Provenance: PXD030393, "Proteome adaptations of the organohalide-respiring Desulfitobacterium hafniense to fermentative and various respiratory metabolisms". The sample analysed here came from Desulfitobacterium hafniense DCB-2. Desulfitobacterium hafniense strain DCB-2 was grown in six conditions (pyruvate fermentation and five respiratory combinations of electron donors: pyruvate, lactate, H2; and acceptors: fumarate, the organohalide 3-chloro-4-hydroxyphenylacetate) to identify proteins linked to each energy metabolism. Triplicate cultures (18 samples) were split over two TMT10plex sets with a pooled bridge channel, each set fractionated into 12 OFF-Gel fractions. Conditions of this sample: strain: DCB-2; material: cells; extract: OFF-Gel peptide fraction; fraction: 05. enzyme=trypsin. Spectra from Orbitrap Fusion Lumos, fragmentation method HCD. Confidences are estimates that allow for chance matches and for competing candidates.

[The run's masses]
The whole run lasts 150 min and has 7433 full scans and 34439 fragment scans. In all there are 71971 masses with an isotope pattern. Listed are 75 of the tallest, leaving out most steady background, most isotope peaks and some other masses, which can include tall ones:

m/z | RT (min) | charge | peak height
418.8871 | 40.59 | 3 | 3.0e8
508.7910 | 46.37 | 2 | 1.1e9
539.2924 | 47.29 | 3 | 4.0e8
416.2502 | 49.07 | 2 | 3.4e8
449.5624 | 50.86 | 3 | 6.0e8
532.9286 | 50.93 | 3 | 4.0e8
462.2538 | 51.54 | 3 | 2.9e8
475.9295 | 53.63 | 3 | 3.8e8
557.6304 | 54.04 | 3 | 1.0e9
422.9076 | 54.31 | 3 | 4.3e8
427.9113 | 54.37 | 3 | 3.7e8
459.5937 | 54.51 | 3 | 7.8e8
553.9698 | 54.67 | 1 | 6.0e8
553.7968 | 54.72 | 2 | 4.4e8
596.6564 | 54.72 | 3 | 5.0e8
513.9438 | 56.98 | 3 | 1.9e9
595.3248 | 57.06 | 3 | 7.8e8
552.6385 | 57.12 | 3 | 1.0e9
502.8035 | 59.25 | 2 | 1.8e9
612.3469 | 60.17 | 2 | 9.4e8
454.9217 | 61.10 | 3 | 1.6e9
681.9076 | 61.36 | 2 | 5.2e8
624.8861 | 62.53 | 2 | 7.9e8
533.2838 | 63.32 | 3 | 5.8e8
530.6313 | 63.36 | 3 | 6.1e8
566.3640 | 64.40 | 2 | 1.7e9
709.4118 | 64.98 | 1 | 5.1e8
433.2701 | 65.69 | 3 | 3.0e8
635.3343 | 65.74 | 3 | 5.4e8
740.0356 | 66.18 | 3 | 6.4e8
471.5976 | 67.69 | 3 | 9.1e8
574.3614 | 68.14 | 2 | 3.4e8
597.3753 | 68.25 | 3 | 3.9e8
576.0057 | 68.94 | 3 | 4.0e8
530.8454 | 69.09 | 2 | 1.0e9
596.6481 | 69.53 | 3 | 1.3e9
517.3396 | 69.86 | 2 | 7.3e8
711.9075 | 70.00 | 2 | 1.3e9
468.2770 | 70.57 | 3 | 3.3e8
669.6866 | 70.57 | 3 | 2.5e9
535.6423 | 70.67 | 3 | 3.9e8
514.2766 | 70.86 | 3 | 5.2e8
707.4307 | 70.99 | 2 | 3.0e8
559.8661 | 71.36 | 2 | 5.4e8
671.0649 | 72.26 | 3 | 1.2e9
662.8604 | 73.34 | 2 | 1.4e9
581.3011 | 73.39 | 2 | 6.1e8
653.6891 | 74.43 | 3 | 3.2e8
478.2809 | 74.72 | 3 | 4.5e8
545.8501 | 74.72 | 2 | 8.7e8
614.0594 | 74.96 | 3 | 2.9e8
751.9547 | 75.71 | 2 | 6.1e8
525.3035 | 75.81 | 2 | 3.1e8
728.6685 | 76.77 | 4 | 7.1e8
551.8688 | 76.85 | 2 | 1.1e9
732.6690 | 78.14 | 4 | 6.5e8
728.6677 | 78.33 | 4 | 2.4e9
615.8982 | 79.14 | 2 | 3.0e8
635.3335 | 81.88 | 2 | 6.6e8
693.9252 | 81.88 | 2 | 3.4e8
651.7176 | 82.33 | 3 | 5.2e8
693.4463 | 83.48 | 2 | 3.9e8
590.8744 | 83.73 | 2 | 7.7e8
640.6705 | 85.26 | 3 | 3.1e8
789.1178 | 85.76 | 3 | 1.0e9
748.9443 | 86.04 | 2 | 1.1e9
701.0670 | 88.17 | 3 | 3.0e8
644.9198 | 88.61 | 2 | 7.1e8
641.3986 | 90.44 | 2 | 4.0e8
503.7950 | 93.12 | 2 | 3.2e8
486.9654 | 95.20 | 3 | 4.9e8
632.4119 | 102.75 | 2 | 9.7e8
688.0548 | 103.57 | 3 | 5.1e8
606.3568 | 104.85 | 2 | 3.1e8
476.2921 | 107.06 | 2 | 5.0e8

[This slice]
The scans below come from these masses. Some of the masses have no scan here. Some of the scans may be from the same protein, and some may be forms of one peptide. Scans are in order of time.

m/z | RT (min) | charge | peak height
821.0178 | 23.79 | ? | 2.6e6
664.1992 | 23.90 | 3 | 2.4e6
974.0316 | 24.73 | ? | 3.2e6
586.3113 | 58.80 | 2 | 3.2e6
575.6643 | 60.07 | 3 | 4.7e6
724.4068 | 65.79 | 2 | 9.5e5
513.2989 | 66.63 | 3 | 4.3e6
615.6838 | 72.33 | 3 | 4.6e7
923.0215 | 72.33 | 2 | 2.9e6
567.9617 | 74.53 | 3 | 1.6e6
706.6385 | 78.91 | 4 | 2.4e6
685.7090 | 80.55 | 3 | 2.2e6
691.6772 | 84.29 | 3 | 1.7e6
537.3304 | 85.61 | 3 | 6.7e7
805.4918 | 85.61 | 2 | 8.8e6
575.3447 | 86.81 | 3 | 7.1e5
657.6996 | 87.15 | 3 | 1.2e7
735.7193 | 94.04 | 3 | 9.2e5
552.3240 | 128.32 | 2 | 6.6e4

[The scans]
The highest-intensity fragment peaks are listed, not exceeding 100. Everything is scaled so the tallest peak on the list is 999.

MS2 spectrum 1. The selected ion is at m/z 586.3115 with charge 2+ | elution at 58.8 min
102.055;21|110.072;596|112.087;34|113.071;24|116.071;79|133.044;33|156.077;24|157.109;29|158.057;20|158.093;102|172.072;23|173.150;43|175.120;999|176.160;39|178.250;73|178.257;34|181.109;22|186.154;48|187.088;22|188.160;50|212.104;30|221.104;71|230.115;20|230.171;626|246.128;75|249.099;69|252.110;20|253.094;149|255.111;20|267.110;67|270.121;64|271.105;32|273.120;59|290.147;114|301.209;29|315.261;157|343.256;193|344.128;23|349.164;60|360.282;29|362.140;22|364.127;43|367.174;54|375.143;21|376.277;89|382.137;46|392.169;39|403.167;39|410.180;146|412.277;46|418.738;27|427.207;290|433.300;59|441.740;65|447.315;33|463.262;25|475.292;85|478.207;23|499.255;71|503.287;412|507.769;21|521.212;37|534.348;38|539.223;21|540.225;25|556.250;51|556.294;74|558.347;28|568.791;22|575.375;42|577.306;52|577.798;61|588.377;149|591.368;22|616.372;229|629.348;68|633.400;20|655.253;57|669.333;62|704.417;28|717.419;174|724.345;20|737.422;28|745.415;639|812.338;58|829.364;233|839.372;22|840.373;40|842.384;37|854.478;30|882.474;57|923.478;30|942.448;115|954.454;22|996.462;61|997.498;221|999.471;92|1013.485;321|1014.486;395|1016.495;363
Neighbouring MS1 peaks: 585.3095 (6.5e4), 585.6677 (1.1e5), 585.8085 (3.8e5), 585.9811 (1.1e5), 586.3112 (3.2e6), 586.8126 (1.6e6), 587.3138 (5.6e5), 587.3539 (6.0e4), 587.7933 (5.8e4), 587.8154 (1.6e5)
Annotation: 175.12 (y1 +R), 290.15 (y2 +D), 427.21 (y3 +H), 556.25 (y4 +E), 669.33 (y5 +L), 829.36 (y6 +C(+57.02)), 343.26 (b1 +(+229.16)-L), 503.29 (b2 +C(+57.02)), 616.37 (b3 +L), 745.42 (b4 +E), 882.47 (b5 +H), 441.74 (b5(2+)), 997.50 (b6 +D), 499.26 (b6(2+)), 157.11 (y1-H2O), 158.09 (y1-NH3), 273.12 (y2-NH3), 410.18 (y3-NH3), 539.22 (y4-NH3), 812.34 (y6-NH3), 315.26 (a1), 475.29 (a2), 588.38 (a3), 717.42 (a4), 854.48 (a5), 577.31 (precursor-H2O(2+)), 577.80 (precursor-NH3(2+)), 249.10 (EH-H2O internal), 253.09 (HD internal), 267.11 (EH internal), 364.13 (EHD-H2O internal), 382.14 (EHD internal), 403.17 (C(+57.02)LE internal), 540.23 (C(+57.02)LEH internal), 102.06 (Imm-E), 110.07 (Imm-H), 112.09 (Imm-R-NH3), 133.04 (Imm-C(cam)), 230.17 (tag ion)
Best hit: (+229.16)-LC(+57.02)LEHDR [high]
Source protein: GCN5-related N-acetyltransferase (Dhaf_0240, B8G0N9)

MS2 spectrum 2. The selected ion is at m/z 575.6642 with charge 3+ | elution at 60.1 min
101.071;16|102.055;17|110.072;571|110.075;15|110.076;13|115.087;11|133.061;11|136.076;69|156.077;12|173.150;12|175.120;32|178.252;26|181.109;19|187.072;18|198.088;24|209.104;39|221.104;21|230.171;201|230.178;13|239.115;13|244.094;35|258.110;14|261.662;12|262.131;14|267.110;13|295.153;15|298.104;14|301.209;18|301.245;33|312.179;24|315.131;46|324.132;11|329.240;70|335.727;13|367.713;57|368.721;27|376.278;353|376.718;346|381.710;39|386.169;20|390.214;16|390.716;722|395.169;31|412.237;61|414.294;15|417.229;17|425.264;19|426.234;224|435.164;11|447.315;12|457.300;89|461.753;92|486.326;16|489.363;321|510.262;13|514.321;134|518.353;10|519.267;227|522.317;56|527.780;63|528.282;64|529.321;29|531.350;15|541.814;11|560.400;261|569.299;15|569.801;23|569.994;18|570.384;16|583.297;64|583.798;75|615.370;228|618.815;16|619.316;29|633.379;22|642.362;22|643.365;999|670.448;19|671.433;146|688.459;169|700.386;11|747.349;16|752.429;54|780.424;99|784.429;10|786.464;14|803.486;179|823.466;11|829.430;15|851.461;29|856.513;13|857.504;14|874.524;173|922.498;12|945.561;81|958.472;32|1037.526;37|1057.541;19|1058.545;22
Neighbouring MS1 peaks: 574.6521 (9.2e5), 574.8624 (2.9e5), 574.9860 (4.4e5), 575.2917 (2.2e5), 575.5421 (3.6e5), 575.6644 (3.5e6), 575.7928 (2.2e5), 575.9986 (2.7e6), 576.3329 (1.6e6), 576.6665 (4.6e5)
Annotation: 376.28 (y1 +K(+229.16)), 489.36 (y2 +L), 560.40 (y3 +A), 688.46 (y4 +Q), 803.49 (y5 +D), 874.52 (y6 +A), 945.56 (y7 +A), 541.81 (y8(2+) +H), 329.24 (b1 +(+229.16)-V), 457.30 (b2 +Q), 514.32 (b3 +G), 643.37 (b4 +E), 780.42 (b5 +H), 390.72 (b5(2+)), 851.46 (b6 +A), 426.23 (b6(2+)), 922.50 (b7 +A), 461.75 (b7(2+)), 1037.53 (b8 +D), 519.27 (b8(2+)), 583.30 (b9(2+) +Q), 618.82 (b10(2+) +A), 670.45 (y4-H2O), 671.43 (y4-NH3), 786.46 (y5-NH3), 856.51 (y6-H2O), 857.50 (y6-NH3), 381.71 (b5-H2O(2+)), 417.23 (b6-H2O(2+)), 510.26 (b8-H2O(2+)), 301.25 (a1), 486.33 (a3), 615.37 (a4), 752.43 (a5), 823.47 (a6), 569.99 (precursor-NH3(3+)), 181.11 (HA-CO internal), 187.07 (GE internal), 209.10 (HA internal), 239.12 (EH-CO internal), 244.09 (DQ internal), 258.11 (AAD internal), 267.11 (EH internal), 315.13 (QGE internal), 324.13 (GEH internal), 386.17 (AADQ internal), 395.17 (GEHA internal), 101.07 (Imm-Q), 102.06 (Imm-E), 110.07 (Imm-H), 230.17 (tag ion), 583.80 (b9(2+) iso1)
Best hit: (+229.16)-VQGEHAADQALK(+229.16) [high]
Source protein: Diguanylate cyclase/phosphodiesterase with PAS/PAC sensor(S) (Dhaf_2313, B8FTB0)

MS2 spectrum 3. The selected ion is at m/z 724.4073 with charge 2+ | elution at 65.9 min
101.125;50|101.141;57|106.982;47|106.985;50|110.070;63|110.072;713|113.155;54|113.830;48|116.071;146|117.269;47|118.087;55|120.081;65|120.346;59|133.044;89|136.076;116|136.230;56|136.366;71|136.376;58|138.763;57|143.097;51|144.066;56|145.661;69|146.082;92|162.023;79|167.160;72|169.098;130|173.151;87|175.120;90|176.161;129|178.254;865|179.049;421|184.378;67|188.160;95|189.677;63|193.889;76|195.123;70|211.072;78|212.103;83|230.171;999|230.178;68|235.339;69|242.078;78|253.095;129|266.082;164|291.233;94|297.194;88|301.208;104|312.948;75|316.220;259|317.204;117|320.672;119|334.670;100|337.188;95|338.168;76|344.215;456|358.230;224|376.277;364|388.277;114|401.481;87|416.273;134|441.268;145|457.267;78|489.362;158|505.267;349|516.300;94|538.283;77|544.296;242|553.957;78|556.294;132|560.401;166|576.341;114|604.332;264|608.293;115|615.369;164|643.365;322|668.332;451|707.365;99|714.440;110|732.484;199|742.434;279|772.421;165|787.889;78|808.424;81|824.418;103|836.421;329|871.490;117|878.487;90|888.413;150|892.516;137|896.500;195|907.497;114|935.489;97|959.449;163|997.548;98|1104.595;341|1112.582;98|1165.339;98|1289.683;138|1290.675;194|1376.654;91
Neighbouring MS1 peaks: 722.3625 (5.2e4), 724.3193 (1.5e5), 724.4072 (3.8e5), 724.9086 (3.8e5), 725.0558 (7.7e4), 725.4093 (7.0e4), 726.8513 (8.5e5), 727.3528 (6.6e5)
Annotation: 376.28 (y1 +K(+229.16)), 489.36 (y2 +L), 560.40 (y3 +A), 316.22 (y4(2+) +A), 732.48 (y5 +T), 892.52 (y6 +C(+57.02)), 1104.60 (y8 +PD), 344.22 (b1 +(+229.16)-N), 441.27 (b2 +P), 556.29 (b3 +D), 888.41 (b6 +C(+57.02)TA), 959.45 (b7 +A), 358.23 (y5-NH3(2+)), 538.28 (b3-H2O), 133.04 (Imm-C(cam)), 230.17 (tag ion)
Best hit: (+229.16)-NPDC(+57.02)TAALK(+229.16) [high]
Source protein: HipA-like C-terminal domain-containing protein (Dhaf_4948, B8G0K5)

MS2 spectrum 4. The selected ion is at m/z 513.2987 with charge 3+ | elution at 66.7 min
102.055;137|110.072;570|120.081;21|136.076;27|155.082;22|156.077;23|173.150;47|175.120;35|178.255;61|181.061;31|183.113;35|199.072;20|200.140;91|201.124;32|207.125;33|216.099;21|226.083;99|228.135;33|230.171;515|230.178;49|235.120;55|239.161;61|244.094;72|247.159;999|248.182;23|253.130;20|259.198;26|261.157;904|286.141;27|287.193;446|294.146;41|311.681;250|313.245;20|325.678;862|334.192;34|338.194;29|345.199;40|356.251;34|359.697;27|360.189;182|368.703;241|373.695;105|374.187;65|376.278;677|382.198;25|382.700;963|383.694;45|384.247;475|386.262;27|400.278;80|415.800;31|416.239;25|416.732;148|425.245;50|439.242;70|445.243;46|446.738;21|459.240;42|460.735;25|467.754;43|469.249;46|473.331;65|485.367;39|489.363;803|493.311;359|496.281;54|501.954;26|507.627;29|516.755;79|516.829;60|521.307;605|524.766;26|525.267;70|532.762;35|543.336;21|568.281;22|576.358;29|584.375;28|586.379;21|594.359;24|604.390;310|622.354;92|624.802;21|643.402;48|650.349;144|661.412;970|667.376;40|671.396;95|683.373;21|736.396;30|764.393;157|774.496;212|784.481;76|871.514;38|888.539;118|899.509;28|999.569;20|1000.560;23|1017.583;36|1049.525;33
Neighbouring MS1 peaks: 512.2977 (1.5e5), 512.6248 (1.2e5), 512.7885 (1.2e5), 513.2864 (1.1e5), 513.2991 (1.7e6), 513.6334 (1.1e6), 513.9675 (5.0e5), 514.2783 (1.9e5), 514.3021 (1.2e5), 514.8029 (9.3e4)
Annotation: 376.28 (y1 +K(+229.16)), 489.36 (y2 +L), 604.39 (y3 +D), 661.41 (y4 +G), 774.50 (y5 +L), 888.54 (y6 +N), 1017.58 (y7 +E), 287.19 (b1 +(+229.16)-G), 384.25 (b2 +P), 521.31 (b3 +H), 261.16 (b3(2+)), 650.35 (b4 +E), 325.68 (b4(2+)), 764.39 (b5 +N), 382.70 (b5(2+)), 439.24 (b6(2+) +L), 467.75 (b7(2+) +G), 1049.53 (b8 +D), 525.27 (b8(2+)), 586.38 (y3-H2O), 643.40 (y4-H2O), 871.51 (y6-NH3), 999.57 (y7-H2O), 1000.56 (y7-NH3), 373.70 (b5-H2O(2+)), 374.19 (b5-NH3(2+)), 459.24 (b7-NH3(2+)), 516.76 (b8-NH3(2+)), 259.20 (a1), 356.25 (a2), 493.31 (a3), 622.35 (a4), 736.40 (a5), 507.63 (precursor-NH3(3+)), 200.14 (NL-CO internal), 207.13 (PH-CO internal), 216.10 (EN-CO internal), 226.08 (EN-H2O internal), 228.14 (NL internal), 235.12 (PH internal), 244.09 (EN internal), 286.14 (LGD internal), 102.06 (Imm-E), 110.07 (Imm-H), 230.17 (tag ion)
Best hit: (+229.16)-GPHENLGDLK(+229.16) [high]
Source protein: NADH:flavin oxidoreductase/NADH oxidase (Dhaf_1659, B8FPP1)

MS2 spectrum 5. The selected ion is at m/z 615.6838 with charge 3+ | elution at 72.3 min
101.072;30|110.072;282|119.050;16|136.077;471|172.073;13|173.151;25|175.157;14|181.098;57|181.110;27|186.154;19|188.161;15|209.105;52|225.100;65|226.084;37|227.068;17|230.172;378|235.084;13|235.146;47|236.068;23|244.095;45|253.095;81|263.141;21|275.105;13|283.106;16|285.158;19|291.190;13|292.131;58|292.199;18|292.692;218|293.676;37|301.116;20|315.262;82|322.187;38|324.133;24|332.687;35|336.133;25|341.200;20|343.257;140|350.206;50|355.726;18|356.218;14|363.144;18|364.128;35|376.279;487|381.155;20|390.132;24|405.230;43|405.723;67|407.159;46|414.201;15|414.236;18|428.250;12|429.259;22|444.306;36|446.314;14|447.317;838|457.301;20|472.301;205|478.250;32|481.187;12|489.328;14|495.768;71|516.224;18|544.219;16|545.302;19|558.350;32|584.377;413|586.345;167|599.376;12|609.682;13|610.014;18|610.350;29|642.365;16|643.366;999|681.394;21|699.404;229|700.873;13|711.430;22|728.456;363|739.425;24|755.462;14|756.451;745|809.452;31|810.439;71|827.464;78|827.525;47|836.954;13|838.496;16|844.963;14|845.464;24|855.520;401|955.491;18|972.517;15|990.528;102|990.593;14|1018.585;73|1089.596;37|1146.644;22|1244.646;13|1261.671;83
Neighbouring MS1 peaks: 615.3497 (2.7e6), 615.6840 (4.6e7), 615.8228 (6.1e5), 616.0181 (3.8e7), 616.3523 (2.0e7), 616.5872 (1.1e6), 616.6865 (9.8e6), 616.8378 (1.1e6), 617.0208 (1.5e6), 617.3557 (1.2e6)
Annotation: 376.28 (y1 +K(+229.16)), 447.32 (y2 +A), 584.38 (y3 +H), 292.69 (y3(2+)), 699.40 (y4 +D), 350.21 (y4(2+)), 827.46 (y5 +Q), 414.24 (y5(2+)), 990.53 (y6 +Y), 495.77 (y6(2+)), 1089.60 (y7 +V), 545.30 (y7(2+)), 343.26 (b1 +(+229.16)-L), 472.30 (b2 +E), 586.35 (b3 +N), 643.37 (b4 +G), 756.45 (b5 +I), 855.52 (b6 +V), 1018.59 (b7 +Y), 1146.64 (b8 +Q), 1261.67 (b9 +D), 681.39 (y4-H2O), 341.20 (y4-H2O(2+)), 809.45 (y5-H2O), 810.44 (y5-NH3), 405.23 (y5-H2O(2+)), 405.72 (y5-NH3(2+)), 972.52 (y6-H2O), 739.43 (b5-NH3), 838.50 (b6-NH3), 1244.65 (b9-NH3), 315.26 (a1), 444.31 (a2), 558.35 (a3), 728.46 (a5), 827.53 (a6), 990.59 (a7), 609.68 (precursor-H2O(3+)), 610.01 (precursor-NH3(3+)), 172.07 (NG internal), 181.11 (HA-CO internal), 209.11 (HA internal), 225.10 (DH-CO internal), 226.08 (EN-H2O internal), 235.15 (VY-CO internal), 244.10 (EN internal), 253.10 (DH internal), 263.14 (VY internal), 283.11 (ENG-H2O internal), 285.16 (NGI internal), 292.13 (YQ internal), 301.12 (ENG internal), 324.13 (DHA internal), 381.16 (QDH internal), 407.16 (YQD internal), 414.20 (ENGI internal), 544.22 (YQDH internal), 101.07 (Imm-Q), 110.07 (Imm-H), 136.08 (Imm-Y), 230.17 (tag ion), 610.35 (precursor-NH3(3+) iso1)
Best hit: (+229.16)-LENGIVYQDHAK(+229.16) [high]
Source protein: 4Fe-4S ferredoxin iron-sulfur binding domain protein (Dhaf_3470, B8FQ27)

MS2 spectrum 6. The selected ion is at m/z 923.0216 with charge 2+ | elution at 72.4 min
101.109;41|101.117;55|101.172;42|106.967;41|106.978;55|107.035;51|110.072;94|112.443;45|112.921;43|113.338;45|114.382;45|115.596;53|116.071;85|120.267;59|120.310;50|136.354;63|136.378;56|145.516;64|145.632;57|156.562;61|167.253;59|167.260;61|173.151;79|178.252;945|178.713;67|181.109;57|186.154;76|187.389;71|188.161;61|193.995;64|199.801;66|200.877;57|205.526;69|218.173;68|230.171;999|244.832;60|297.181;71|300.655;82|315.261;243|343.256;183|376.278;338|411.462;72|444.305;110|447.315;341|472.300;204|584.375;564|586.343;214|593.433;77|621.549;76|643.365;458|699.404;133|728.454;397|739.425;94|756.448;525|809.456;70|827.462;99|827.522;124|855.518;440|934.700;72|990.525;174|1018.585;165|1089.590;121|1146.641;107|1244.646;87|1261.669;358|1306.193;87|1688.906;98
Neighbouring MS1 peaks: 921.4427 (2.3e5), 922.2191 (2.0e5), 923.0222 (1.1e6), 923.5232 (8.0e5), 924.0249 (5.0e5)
Same neutral mass as scan 5, in a different charge state and at about the same time. Shared peaks include scan 5's b9, y1, y2, y3, y4, y5, y6 and y7.
Annotation: 376.28 (y1 +K(+229.16)), 447.32 (y2 +A), 584.38 (y3 +H), 699.40 (y4 +D), 827.46 (y5 +Q), 990.53 (y6 +Y), 1089.59 (y7 +V), 343.26 (b1 +(+229.16)-L), 472.30 (b2 +E), 586.34 (b3 +N), 643.37 (b4 +G), 756.45 (b5 +I), 855.52 (b6 +V), 1018.59 (b7 +Y), 1146.64 (b8 +Q), 1261.67 (b9 +D), 809.46 (y5-H2O), 739.43 (b5-NH3), 1244.65 (b9-NH3), 315.26 (a1), 444.31 (a2), 728.45 (a5), 827.52 (a6), 110.07 (Imm-H), 230.17 (tag ion)
Best hit: (+229.16)-LENGIVYQDHAK(+229.16) [high]
Source protein: 4Fe-4S ferredoxin iron-sulfur binding domain protein (Dhaf_3470, B8FQ27)

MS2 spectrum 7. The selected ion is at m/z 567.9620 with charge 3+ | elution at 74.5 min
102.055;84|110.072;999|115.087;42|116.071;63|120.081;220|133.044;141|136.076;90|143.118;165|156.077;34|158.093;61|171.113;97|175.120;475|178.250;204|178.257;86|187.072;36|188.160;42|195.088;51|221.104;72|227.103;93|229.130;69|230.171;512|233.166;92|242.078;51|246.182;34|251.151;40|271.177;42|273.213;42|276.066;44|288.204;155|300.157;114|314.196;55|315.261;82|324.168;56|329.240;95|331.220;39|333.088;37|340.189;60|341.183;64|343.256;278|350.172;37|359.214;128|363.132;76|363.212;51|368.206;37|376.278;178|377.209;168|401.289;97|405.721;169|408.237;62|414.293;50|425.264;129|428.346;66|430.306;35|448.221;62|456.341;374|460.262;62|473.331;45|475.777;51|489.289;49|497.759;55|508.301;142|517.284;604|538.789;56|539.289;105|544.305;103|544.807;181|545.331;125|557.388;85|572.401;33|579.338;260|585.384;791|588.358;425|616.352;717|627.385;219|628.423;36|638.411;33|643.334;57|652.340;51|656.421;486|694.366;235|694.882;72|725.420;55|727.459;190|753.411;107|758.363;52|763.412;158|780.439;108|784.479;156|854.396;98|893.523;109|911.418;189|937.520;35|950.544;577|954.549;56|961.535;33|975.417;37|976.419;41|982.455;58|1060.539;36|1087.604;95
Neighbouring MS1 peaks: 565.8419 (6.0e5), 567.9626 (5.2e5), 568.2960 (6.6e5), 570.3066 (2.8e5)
Annotation: 175.12 (y1 +R), 288.20 (y2 +L), 425.26 (y3 +H), 643.33 (y5 +AM(+15.99)), 758.36 (y6 +D), 975.42 (y8 +GC(+57.02)), 343.26 (b1 +(+229.16)-L), 456.34 (b2 +I), 585.38 (b3 +E), 656.42 (b4 +A), 727.46 (b5 +A), 784.48 (b6 +G), 158.09 (y1-NH3), 271.18 (y2-NH3), 408.24 (y3-NH3), 508.30 (y4-CH4SO), 579.34 (y5-CH4SO), 694.37 (y6-CH4SO), 854.40 (y7-CH4SO), 911.42 (y8-CH4SO), 982.46 (y9-CH4SO), 638.41 (b4-H2O), 315.26 (a1), 428.35 (a2), 557.39 (a3), 628.42 (a4), 333.09 (GC(+57.02)D internal), 102.06 (Imm-E), 110.07 (Imm-H), 133.04 (Imm-C(cam)), 230.17 (tag ion), 976.42 (y8 iso1)
Best hit: (+229.16)-LIEAAGC(+57.02)DAM(+15.99)HLR [high]
Source protein: NADH:flavin oxidoreductase/NADH oxidase (Dhaf_1659, B8FPP1)

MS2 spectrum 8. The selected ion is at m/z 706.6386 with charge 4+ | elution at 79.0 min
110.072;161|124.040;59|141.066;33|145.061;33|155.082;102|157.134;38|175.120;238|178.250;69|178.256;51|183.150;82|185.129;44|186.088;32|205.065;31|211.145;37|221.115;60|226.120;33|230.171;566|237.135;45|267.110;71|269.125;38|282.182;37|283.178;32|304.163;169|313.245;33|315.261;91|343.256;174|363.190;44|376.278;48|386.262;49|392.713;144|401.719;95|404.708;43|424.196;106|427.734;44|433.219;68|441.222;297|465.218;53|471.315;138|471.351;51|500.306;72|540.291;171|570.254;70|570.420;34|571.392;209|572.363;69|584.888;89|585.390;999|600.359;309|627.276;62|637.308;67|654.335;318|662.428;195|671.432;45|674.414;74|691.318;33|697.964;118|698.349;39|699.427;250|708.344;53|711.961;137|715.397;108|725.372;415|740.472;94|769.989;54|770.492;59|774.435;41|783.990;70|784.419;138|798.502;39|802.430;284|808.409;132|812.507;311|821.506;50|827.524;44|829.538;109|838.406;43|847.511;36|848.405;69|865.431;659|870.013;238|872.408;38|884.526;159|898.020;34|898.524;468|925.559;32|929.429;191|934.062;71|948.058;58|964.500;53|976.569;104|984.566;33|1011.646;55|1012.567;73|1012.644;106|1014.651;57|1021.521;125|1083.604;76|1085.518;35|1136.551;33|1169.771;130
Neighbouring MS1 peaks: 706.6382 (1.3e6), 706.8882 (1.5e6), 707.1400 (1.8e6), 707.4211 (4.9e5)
Annotation: 175.12 (y1 +R), 304.16 (y2 +E), 441.22 (y3 +H), 221.12 (y3(2+)), 540.29 (y4 +V), 654.34 (y5 +N), 725.37 (y6 +A), 363.19 (y6(2+)), 872.41 (y7 +M(+15.99)), 929.43 (y8 +G), 465.22 (y8(2+)), 1085.52 (y10 +GV), 343.26 (b1 +(+229.16)-L), 471.32 (b2 +Q), 600.36 (b3 +E), 699.43 (b4 +V), 812.51 (b5 +L), 1169.77 (b6 +K(+229.16)), 585.39 (b6(2+)), 662.43 (b8(2+) +PG), 711.96 (b9(2+) +V), 740.47 (b10(2+) +G), 783.99 (b11(2+) +S), 870.01 (b13(2+) +GN(+0.98)), 898.52 (b14(2+) +G), 948.06 (b15(2+) +V), 976.57 (b16(2+) +G), 424.20 (y3-NH3), 637.31 (y5-NH3), 708.34 (y6-NH3), 808.41 (y7-CH4SO), 865.43 (y8-CH4SO), 433.22 (y8-CH4SO(2+)), 964.50 (y9-CH4SO), 1021.52 (y10-CH4SO), 1136.55 (y11-CH4SO), 315.26 (a1), 572.36 (a3), 671.43 (a4), 145.06 (GS internal), 155.08 (PG internal), 186.09 (AN internal), 205.07 (GM(+15.99) internal), 237.14 (VH internal), 267.11 (HE internal), 471.35 (LK(+229.16) internal), 570.42 (VLK(+229.16) internal), 110.07 (Imm-H), 230.17 (tag ion)
Best hit: (+229.16)-LQEVLK(+229.16)PGVGSGN(+0.98)GVGM(+15.99)ANVHER [fairly high]
Source protein: histidine kinase (Dhaf_1339, B8G277)

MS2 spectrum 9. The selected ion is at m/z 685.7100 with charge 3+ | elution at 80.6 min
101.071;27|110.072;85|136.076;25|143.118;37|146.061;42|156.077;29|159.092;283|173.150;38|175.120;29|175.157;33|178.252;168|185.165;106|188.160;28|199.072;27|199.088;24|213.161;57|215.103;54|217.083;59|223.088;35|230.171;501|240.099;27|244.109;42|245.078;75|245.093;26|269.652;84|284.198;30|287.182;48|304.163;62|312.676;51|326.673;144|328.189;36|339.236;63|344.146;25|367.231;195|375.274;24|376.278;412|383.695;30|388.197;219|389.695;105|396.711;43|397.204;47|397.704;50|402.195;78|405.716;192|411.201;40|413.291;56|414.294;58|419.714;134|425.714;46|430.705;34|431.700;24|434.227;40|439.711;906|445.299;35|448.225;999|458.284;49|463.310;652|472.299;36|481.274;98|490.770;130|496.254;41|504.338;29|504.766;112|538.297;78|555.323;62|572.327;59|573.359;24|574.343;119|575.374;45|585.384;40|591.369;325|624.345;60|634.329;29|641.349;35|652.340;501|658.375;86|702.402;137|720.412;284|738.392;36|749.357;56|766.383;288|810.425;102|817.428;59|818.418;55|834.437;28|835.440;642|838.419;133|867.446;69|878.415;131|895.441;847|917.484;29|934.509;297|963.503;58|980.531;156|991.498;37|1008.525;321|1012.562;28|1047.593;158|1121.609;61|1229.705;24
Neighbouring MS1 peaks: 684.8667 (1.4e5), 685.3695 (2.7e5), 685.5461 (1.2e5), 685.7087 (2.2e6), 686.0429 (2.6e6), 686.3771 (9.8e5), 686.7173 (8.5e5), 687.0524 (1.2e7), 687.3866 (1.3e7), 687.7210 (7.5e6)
Annotation: 376.28 (y1 +K(+229.16)), 463.31 (y2 +S), 591.37 (y3 +Q), 720.41 (y4 +E), 835.44 (y5 +D), 934.51 (y6 +V), 1047.59 (y7 +L), 367.23 (b1 +(+229.16)-H), 481.27 (b2 +N), 538.30 (b3 +G), 269.65 (b3(2+)), 652.34 (b4 +N), 326.67 (b4(2+)), 838.42 (b5 +W), 419.71 (b5(2+)), 895.44 (b6 +G), 448.23 (b6(2+)), 1008.53 (b7 +I), 504.77 (b7(2+)), 1121.61 (b8 +L), 445.30 (y2-H2O), 573.36 (y3-H2O), 574.34 (y3-NH3), 287.18 (y3-H2O(2+)), 702.40 (y4-H2O), 817.43 (y5-H2O), 818.42 (y5-NH3), 917.48 (y6-NH3), 572.33 (y8-NH3(2+)), 634.33 (b4-H2O), 411.20 (b5-NH3(2+)), 878.42 (b6-NH3), 439.71 (b6-NH3(2+)), 991.50 (b7-NH3), 496.25 (b7-NH3(2+)), 339.24 (a1), 624.35 (a4), 810.43 (a5), 867.45 (a6), 980.53 (a7), 185.17 (LV-CO internal), 213.16 (LV internal), 215.10 (VD internal), 217.08 (DE-CO internal), 244.11 (WG internal), 245.08 (DE internal), 284.20 (GIL internal), 328.19 (LVD internal), 344.15 (VDE internal), 101.07 (Imm-Q), 110.07 (Imm-H), 159.09 (Imm-W), 230.17 (tag ion)
Best hit: (+229.16)-HNGNWGILVDEQSK(+229.16) [high]
Source protein: HipA-like C-terminal domain-containing protein (Dhaf_4948, B8G0K5)

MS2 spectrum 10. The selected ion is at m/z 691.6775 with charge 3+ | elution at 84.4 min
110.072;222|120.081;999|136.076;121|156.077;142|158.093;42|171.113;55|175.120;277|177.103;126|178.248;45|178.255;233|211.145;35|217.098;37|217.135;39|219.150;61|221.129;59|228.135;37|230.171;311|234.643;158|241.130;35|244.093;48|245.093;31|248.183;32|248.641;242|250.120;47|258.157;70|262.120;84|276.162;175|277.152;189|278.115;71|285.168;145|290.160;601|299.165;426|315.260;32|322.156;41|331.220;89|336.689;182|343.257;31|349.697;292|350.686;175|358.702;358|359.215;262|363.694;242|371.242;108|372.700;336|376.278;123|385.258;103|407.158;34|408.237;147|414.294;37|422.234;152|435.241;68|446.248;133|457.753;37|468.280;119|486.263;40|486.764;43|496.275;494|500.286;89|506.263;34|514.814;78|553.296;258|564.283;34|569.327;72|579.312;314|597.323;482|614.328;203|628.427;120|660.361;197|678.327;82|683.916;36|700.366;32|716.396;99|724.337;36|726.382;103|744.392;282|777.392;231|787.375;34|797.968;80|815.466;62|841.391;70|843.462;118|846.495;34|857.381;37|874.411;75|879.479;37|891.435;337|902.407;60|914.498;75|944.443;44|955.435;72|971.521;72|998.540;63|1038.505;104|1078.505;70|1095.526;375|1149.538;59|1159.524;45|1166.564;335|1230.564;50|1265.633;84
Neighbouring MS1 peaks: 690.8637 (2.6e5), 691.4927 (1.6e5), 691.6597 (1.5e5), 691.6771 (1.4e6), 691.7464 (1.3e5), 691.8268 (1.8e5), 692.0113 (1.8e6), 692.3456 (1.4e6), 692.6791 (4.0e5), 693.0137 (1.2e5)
Annotation: 175.12 (y1 +R), 322.16 (y2 +M(+15.99)), 435.24 (y3 +L), 564.28 (y4 +E), 678.33 (y5 +N), 841.39 (y6 +Y), 955.44 (y7 +N), 1159.52 (y9 +GF), 1230.56 (y10 +A), 359.22 (b1 +(+229.16)-E), 496.28 (b2 +H), 248.64 (b2(2+)), 597.32 (b3 +T), 299.17 (b3(2+)), 744.39 (b4 +F), 372.70 (b4(2+)), 843.46 (b5 +V), 422.23 (b5(2+)), 914.50 (b6 +A), 457.75 (b6(2+)), 971.52 (b7 +G), 486.26 (b7(2+)), 158.09 (y1-NH3), 258.16 (y2-CH4SO), 371.24 (y3-CH4SO), 500.29 (y4-CH4SO), 614.33 (y5-CH4SO), 777.39 (y6-CH4SO), 891.44 (y7-CH4SO), 1038.51 (y8-CH4SO), 1095.53 (y9-CH4SO), 1166.56 (y10-CH4SO), 1265.63 (y11-CH4SO), 579.31 (b3-H2O), 290.16 (b3-H2O(2+)), 726.38 (b4-H2O), 363.69 (b4-H2O(2+)), 331.22 (a1), 468.28 (a2), 569.33 (a3), 716.40 (a4), 815.47 (a5), 171.11 (VA internal), 228.14 (VAG internal), 244.09 (NE internal), 250.12 (NY-CO internal), 262.12 (FN internal), 278.12 (NY internal), 407.16 (YNE internal), 110.07 (Imm-H), 120.08 (Imm-F), 136.08 (Imm-Y), 230.17 (tag ion), 486.76 (b7(2+) iso1)
Best hit: (+229.16)-EHTFVAGFNYNELM(+15.99)R [high]
Source protein: Diguanylate cyclase/phosphodiesterase with PAS/PAC sensor(S) (Dhaf_2313, B8FTB0)

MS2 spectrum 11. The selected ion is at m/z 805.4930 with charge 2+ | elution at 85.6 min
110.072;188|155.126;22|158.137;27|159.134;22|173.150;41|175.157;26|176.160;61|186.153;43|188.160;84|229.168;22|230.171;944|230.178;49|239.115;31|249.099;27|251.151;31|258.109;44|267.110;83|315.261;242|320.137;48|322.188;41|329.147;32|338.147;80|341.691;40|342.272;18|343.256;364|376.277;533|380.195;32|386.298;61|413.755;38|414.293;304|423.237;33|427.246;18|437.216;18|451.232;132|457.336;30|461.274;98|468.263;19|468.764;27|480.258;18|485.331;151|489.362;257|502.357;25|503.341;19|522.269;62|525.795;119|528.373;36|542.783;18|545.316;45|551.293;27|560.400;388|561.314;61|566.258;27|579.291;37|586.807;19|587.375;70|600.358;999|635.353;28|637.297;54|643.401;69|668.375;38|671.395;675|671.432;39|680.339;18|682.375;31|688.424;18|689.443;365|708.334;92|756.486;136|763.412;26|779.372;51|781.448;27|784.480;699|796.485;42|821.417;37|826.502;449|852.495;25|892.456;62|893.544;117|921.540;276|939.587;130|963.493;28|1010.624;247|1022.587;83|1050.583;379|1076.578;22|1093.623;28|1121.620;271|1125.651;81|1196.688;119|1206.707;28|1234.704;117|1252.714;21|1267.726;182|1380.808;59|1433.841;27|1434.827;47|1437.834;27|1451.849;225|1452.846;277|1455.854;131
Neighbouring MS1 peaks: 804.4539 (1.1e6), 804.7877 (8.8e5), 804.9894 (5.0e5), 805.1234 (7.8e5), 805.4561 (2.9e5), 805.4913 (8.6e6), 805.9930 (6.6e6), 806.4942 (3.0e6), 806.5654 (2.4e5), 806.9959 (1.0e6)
Annotation: 376.28 (y1 +K(+229.16)), 489.36 (y2 +I), 560.40 (y3 +A), 689.44 (y4 +E), 826.50 (y5 +H), 413.76 (y5(2+)), 939.59 (y6 +L), 1010.62 (y7 +A), 1125.65 (y8 +D), 1196.69 (y9 +A), 1267.73 (y10 +A), 343.26 (b1 +(+229.16)-L), 414.29 (b2 +A), 485.33 (b3 +A), 600.36 (b4 +D), 671.40 (b5 +A), 784.48 (b6 +L), 921.54 (b7 +H), 461.27 (b7(2+)), 1050.58 (b8 +E), 525.80 (b8(2+)), 1121.62 (b9 +A), 561.31 (b9(2+)), 1234.70 (b10 +I), 671.43 (y4-H2O), 315.26 (a1), 386.30 (a2), 457.34 (a3), 643.40 (a5), 756.49 (a6), 893.54 (a7), 1022.59 (a8), 1093.62 (a9), 1206.71 (a10), 796.49 (precursor-H2O(2+)), 239.12 (HE-CO internal), 249.10 (HE-H2O internal), 251.15 (LH internal), 258.11 (AAD internal), 267.11 (HE internal), 320.14 (HEA-H2O internal), 322.19 (ALH internal), 329.15 (AADA internal), 338.15 (HEA internal), 380.20 (LHE internal), 437.22 (DALH internal), 451.23 (ALHE internal), 110.07 (Imm-H), 230.17 (tag ion)
Best hit: (+229.16)-LAADALHEAIK(+229.16) [high]
Source protein: FeS cluster assembly scaffold protein NifU (Dhaf_3580, B8FQR0)

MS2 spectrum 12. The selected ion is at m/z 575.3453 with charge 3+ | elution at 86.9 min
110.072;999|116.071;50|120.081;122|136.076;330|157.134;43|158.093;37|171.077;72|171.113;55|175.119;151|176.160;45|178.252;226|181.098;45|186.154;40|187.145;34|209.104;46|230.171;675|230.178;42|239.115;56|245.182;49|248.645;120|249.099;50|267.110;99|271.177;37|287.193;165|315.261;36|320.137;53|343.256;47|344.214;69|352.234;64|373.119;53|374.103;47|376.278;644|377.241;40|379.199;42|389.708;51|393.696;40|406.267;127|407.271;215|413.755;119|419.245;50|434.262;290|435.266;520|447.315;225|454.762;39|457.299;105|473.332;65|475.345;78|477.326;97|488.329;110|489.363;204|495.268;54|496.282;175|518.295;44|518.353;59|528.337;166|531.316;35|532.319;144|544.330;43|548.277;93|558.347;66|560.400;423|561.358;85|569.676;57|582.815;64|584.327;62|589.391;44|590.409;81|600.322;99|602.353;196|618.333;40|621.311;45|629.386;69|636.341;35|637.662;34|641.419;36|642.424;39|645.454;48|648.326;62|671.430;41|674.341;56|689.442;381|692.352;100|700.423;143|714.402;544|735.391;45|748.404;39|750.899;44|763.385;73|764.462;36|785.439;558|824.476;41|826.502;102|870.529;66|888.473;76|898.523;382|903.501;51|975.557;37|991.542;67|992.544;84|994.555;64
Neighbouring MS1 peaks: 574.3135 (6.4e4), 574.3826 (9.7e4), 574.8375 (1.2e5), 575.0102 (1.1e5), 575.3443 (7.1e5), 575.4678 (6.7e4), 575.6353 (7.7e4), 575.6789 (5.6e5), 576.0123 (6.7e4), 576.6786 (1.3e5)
Compared with scan 11, the neutral mass is about 114.04 Da heavier. Shared peaks include scan 11's y1, y2, y3, y4, y5 and y5(2+). Moved by the same mass: that scan's b1 to 457.30 (b2 here), b2 to 528.34 (b3 here), b4 to 714.40 (b5 here), b5 to 785.44 (b6 here), b6 to 898.52 (b7 here).
Annotation: 376.28 (y1 +K(+229.16)), 489.36 (y2 +I), 245.18 (y2(2+)), 560.40 (y3 +A), 689.44 (y4 +E), 826.50 (y5 +H), 413.76 (y5(2+)), 344.21 (b1 +(+229.16)-N), 457.30 (b2 +L), 528.34 (b3 +A), 714.40 (b5 +AD), 785.44 (b6 +A), 898.52 (b7 +L), 518.30 (b8(2+) +H), 582.82 (b9(2+) +E), 618.33 (b10(2+) +A), 671.43 (y4-H2O), 870.53 (a7), 239.12 (HE-CO internal), 249.10 (HE-H2O internal), 267.11 (HE internal), 110.07 (Imm-H), 230.17 (tag ion)
Best hit: (+229.16)-NLAADALHEAIK(+229.16) [high]
Source protein: FeS cluster assembly scaffold protein NifU (Dhaf_3580, B8FQR0)

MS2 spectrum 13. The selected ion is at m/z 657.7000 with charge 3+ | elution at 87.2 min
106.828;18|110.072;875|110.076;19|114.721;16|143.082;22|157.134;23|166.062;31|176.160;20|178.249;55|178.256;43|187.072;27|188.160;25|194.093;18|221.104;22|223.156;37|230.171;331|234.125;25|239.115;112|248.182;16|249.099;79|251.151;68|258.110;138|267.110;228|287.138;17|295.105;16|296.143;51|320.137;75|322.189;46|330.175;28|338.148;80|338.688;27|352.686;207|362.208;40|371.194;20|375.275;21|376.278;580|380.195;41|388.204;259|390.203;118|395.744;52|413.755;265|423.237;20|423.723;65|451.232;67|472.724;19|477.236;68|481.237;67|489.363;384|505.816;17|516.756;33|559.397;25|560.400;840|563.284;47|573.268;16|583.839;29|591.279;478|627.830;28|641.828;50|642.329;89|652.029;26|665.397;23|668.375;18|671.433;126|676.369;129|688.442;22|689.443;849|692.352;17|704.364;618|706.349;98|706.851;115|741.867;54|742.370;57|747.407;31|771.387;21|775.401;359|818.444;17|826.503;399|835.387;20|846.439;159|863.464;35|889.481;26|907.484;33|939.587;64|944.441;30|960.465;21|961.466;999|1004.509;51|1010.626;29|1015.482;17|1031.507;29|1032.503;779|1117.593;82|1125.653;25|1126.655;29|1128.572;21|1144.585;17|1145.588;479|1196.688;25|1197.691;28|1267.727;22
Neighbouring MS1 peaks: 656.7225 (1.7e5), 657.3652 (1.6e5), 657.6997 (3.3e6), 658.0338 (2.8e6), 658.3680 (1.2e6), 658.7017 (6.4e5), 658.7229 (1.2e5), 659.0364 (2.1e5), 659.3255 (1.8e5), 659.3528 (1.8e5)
Compared with scan 12, this peptide measures about 247.06 Da heavier. The peaks in common include scan 12's y1, y2, y3, y4, y5 and y5(2+). Shifted by that mass: that scan's b1 to 591.28 (b3 here), b2 to 704.36 (b4 here), b3 to 775.40 (b5 here), b5 to 961.47 (b7 here), b6 to 1032.50 (b8 here).
Annotation: 376.28 (y1 +K(+229.16)), 489.36 (y2 +I), 560.40 (y3 +A), 689.44 (y4 +E), 826.50 (y5 +H), 413.76 (y5(2+)), 939.59 (y6 +L), 1010.63 (y7 +A), 505.82 (y7(2+)), 1125.65 (y8 +D), 1196.69 (y9 +A), 1267.73 (y10 +A), 390.20 (b1 +(+229.16)-C(+57.02)), 477.24 (b2 +S), 591.28 (b3 +N), 704.36 (b4 +L), 775.40 (b5 +A), 846.44 (b6 +A), 961.47 (b7 +D), 1032.50 (b8 +A), 1145.59 (b9 +L), 641.83 (b10(2+) +H), 706.35 (b11(2+) +E), 741.87 (b12(2+) +A), 671.43 (y4-H2O), 573.27 (b3-H2O), 944.44 (b7-NH3), 1015.48 (b8-NH3), 1128.57 (b9-NH3), 362.21 (a1), 563.28 (a3), 676.37 (a4), 747.41 (a5), 818.44 (a6), 1004.51 (a8), 1117.59 (a9), 652.03 (precursor-NH3(3+)), 143.08 (AA internal), 187.07 (AD internal), 223.16 (LH-CO internal), 239.12 (HE-CO internal), 249.10 (HE-H2O internal), 251.15 (LH internal), 258.11 (AAD internal), 267.11 (HE internal), 320.14 (HEA-H2O internal), 322.19 (ALH internal), 338.15 (HEA internal), 371.19 (LAAD internal), 380.20 (LHE internal), 451.23 (ALHE internal), 110.07 (Imm-H), 230.17 (tag ion), 706.85 (b11(2+) iso1), 742.37 (b12(2+) iso1), 1126.66 (y8 iso1), 1197.69 (y9 iso1)
Best hit: (+229.16)-C(+57.02)SNLAADALHEAIK(+229.16) [high]
Source protein: FeS cluster assembly scaffold protein NifU (Dhaf_3580, B8FQR0)

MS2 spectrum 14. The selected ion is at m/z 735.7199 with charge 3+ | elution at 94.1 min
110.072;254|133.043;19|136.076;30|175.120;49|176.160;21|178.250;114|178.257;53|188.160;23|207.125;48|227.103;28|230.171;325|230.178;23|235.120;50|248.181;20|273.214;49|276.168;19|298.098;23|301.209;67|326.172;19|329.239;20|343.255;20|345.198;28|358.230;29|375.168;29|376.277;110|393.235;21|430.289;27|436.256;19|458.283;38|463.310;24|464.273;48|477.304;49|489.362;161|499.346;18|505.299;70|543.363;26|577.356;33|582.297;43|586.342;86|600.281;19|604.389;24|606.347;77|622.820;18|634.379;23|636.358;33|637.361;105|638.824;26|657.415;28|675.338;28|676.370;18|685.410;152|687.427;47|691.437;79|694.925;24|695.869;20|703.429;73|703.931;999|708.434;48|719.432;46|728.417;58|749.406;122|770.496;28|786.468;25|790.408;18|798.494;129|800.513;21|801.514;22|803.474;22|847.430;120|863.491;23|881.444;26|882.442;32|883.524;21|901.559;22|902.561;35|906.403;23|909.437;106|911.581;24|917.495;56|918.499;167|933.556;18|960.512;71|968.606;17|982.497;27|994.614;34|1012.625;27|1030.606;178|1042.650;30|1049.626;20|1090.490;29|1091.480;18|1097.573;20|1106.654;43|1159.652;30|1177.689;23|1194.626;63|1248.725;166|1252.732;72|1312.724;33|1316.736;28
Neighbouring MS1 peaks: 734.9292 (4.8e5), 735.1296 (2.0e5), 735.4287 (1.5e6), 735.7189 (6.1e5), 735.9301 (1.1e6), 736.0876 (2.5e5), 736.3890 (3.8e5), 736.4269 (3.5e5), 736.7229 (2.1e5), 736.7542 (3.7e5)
Annotation: 175.12 (y1 +R), 543.36 (y5), 770.50 (y7 +NI), 933.56 (y8 +Y), 1030.61 (y9 +P), 1159.65 (y10 +E), 393.24 (b1 +(+229.16)-Y), 464.27 (b2 +A), 577.36 (b3 +I), 634.38 (b4 +G), 749.41 (b5 +D), 909.44 (b6 +C(+57.02)), 881.44 (a6), 110.07 (Imm-H), 133.04 (Imm-C(cam)), 136.08 (Imm-Y), 230.17 (tag ion)
Best hit: (+229.16)-YAIGDC(+57.02)HEPYNIALAIR [high]
Source protein: NADH:flavin oxidoreductase/NADH oxidase (Dhaf_1659, B8FPP1)

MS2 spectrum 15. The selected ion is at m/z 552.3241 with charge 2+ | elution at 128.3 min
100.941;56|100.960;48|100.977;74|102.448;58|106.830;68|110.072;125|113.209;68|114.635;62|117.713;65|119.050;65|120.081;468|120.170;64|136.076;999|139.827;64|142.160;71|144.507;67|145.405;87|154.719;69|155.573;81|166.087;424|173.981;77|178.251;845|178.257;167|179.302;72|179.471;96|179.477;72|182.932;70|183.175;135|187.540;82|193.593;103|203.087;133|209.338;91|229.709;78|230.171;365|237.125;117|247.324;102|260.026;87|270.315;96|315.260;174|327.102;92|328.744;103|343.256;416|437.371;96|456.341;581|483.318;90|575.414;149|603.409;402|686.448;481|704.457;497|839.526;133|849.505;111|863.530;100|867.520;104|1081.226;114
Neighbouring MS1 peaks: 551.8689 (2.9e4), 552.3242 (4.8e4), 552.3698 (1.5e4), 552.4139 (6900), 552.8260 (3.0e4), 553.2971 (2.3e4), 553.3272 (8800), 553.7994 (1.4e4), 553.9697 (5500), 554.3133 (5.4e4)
Annotation: 166.09 (y1 +F), 237.13 (y2 +A), 343.26 (b1 +(+229.16)-I), 456.34 (b2 +L), 603.41 (b3 +F), 704.46 (b4 +T), 867.52 (b5 +Y), 686.45 (b4-H2O), 849.51 (b5-H2O), 315.26 (a1), 575.41 (a3), 839.53 (a5), 120.08 (Imm-F), 136.08 (Imm-Y), 230.17 (tag ion)
Best hit: (+229.16)-ILFTYAF [high]
Source protein: Uncharacterized protein (Dhaf_3009, B8FYV9)

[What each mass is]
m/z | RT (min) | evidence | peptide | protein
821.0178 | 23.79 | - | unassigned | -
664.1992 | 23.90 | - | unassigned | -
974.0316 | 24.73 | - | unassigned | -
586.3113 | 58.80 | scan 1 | (+229.16)-LC(+57.02)LEHDR | GCN5-related N-acetyltransferase (B8G0N9)
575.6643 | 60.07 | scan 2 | (+229.16)-VQGEHAADQALK(+229.16) | Diguanylate cyclase/phosphodiesterase with PAS/PAC sensor(S) (B8FTB0)
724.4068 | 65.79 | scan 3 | (+229.16)-NPDC(+57.02)TAALK(+229.16) | HipA-like C-terminal domain-containing protein (B8G0K5)
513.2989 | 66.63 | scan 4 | (+229.16)-GPHENLGDLK(+229.16) | NADH:flavin oxidoreductase/NADH oxidase (B8FPP1)
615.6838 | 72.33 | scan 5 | (+229.16)-LENGIVYQDHAK(+229.16) | 4Fe-4S ferredoxin iron-sulfur binding domain protein (B8FQ27)
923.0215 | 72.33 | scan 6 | (+229.16)-LENGIVYQDHAK(+229.16) | 4Fe-4S ferredoxin iron-sulfur binding domain protein (B8FQ27)
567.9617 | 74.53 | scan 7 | (+229.16)-LIEAAGC(+57.02)DAM(+15.99)HLR | NADH:flavin oxidoreductase/NADH oxidase (B8FPP1)
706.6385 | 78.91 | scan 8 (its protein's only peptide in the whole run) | (+229.16)-LQEVLK(+229.16)PGVGSGN(+0.98)GVGM(+15.99)ANVHER | histidine kinase (B8G277) (rests on one peptide)
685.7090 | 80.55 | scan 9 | (+229.16)-HNGNWGILVDEQSK(+229.16) | HipA-like C-terminal domain-containing protein (B8G0K5)
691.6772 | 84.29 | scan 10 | (+229.16)-EHTFVAGFNYNELM(+15.99)R | Diguanylate cyclase/phosphodiesterase with PAS/PAC sensor(S) (B8FTB0)
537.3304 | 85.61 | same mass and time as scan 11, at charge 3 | (+229.16)-LAADALHEAIK(+229.16) | FeS cluster assembly scaffold protein NifU (B8FQR0)
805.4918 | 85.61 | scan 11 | (+229.16)-LAADALHEAIK(+229.16) | FeS cluster assembly scaffold protein NifU (B8FQR0)
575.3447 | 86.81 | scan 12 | (+229.16)-NLAADALHEAIK(+229.16) | FeS cluster assembly scaffold protein NifU (B8FQR0)
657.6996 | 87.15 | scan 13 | (+229.16)-C(+57.02)SNLAADALHEAIK(+229.16) | FeS cluster assembly scaffold protein NifU (B8FQR0)
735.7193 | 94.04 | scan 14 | (+229.16)-YAIGDC(+57.02)HEPYNIALAIR | NADH:flavin oxidoreductase/NADH oxidase (B8FPP1)
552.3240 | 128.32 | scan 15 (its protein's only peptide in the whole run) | (+229.16)-ILFTYAF | Uncharacterized protein (B8FYV9) (rests on one peptide)

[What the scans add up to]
- Scans 2 and 10: 2 peptides of Diguanylate cyclase/phosphodiesterase with PAS/PAC sensor(S) (Dhaf_2313, B8FTB0). These scans cover residues 288-299 and 314-328 of its 981 residues.
- Scans 3 and 9: 2 peptides of HipA-like C-terminal domain-containing protein (Dhaf_4948, B8G0K5). These scans cover residues 160-173 and 236-244 of its 314 residues.
- Scans 4, 7 and 14: 3 peptides of NADH:flavin oxidoreductase/NADH oxidase (Dhaf_1659, B8FPP1). These scans cover residues 310-322, 536-545 and 723-739 of its 748 residues.
- Scans 11, 12 and 13: 3 peptides of FeS cluster assembly scaffold protein NifU (Dhaf_3580, B8FQR0). These scans cover residues 102-115 of its 124 residues.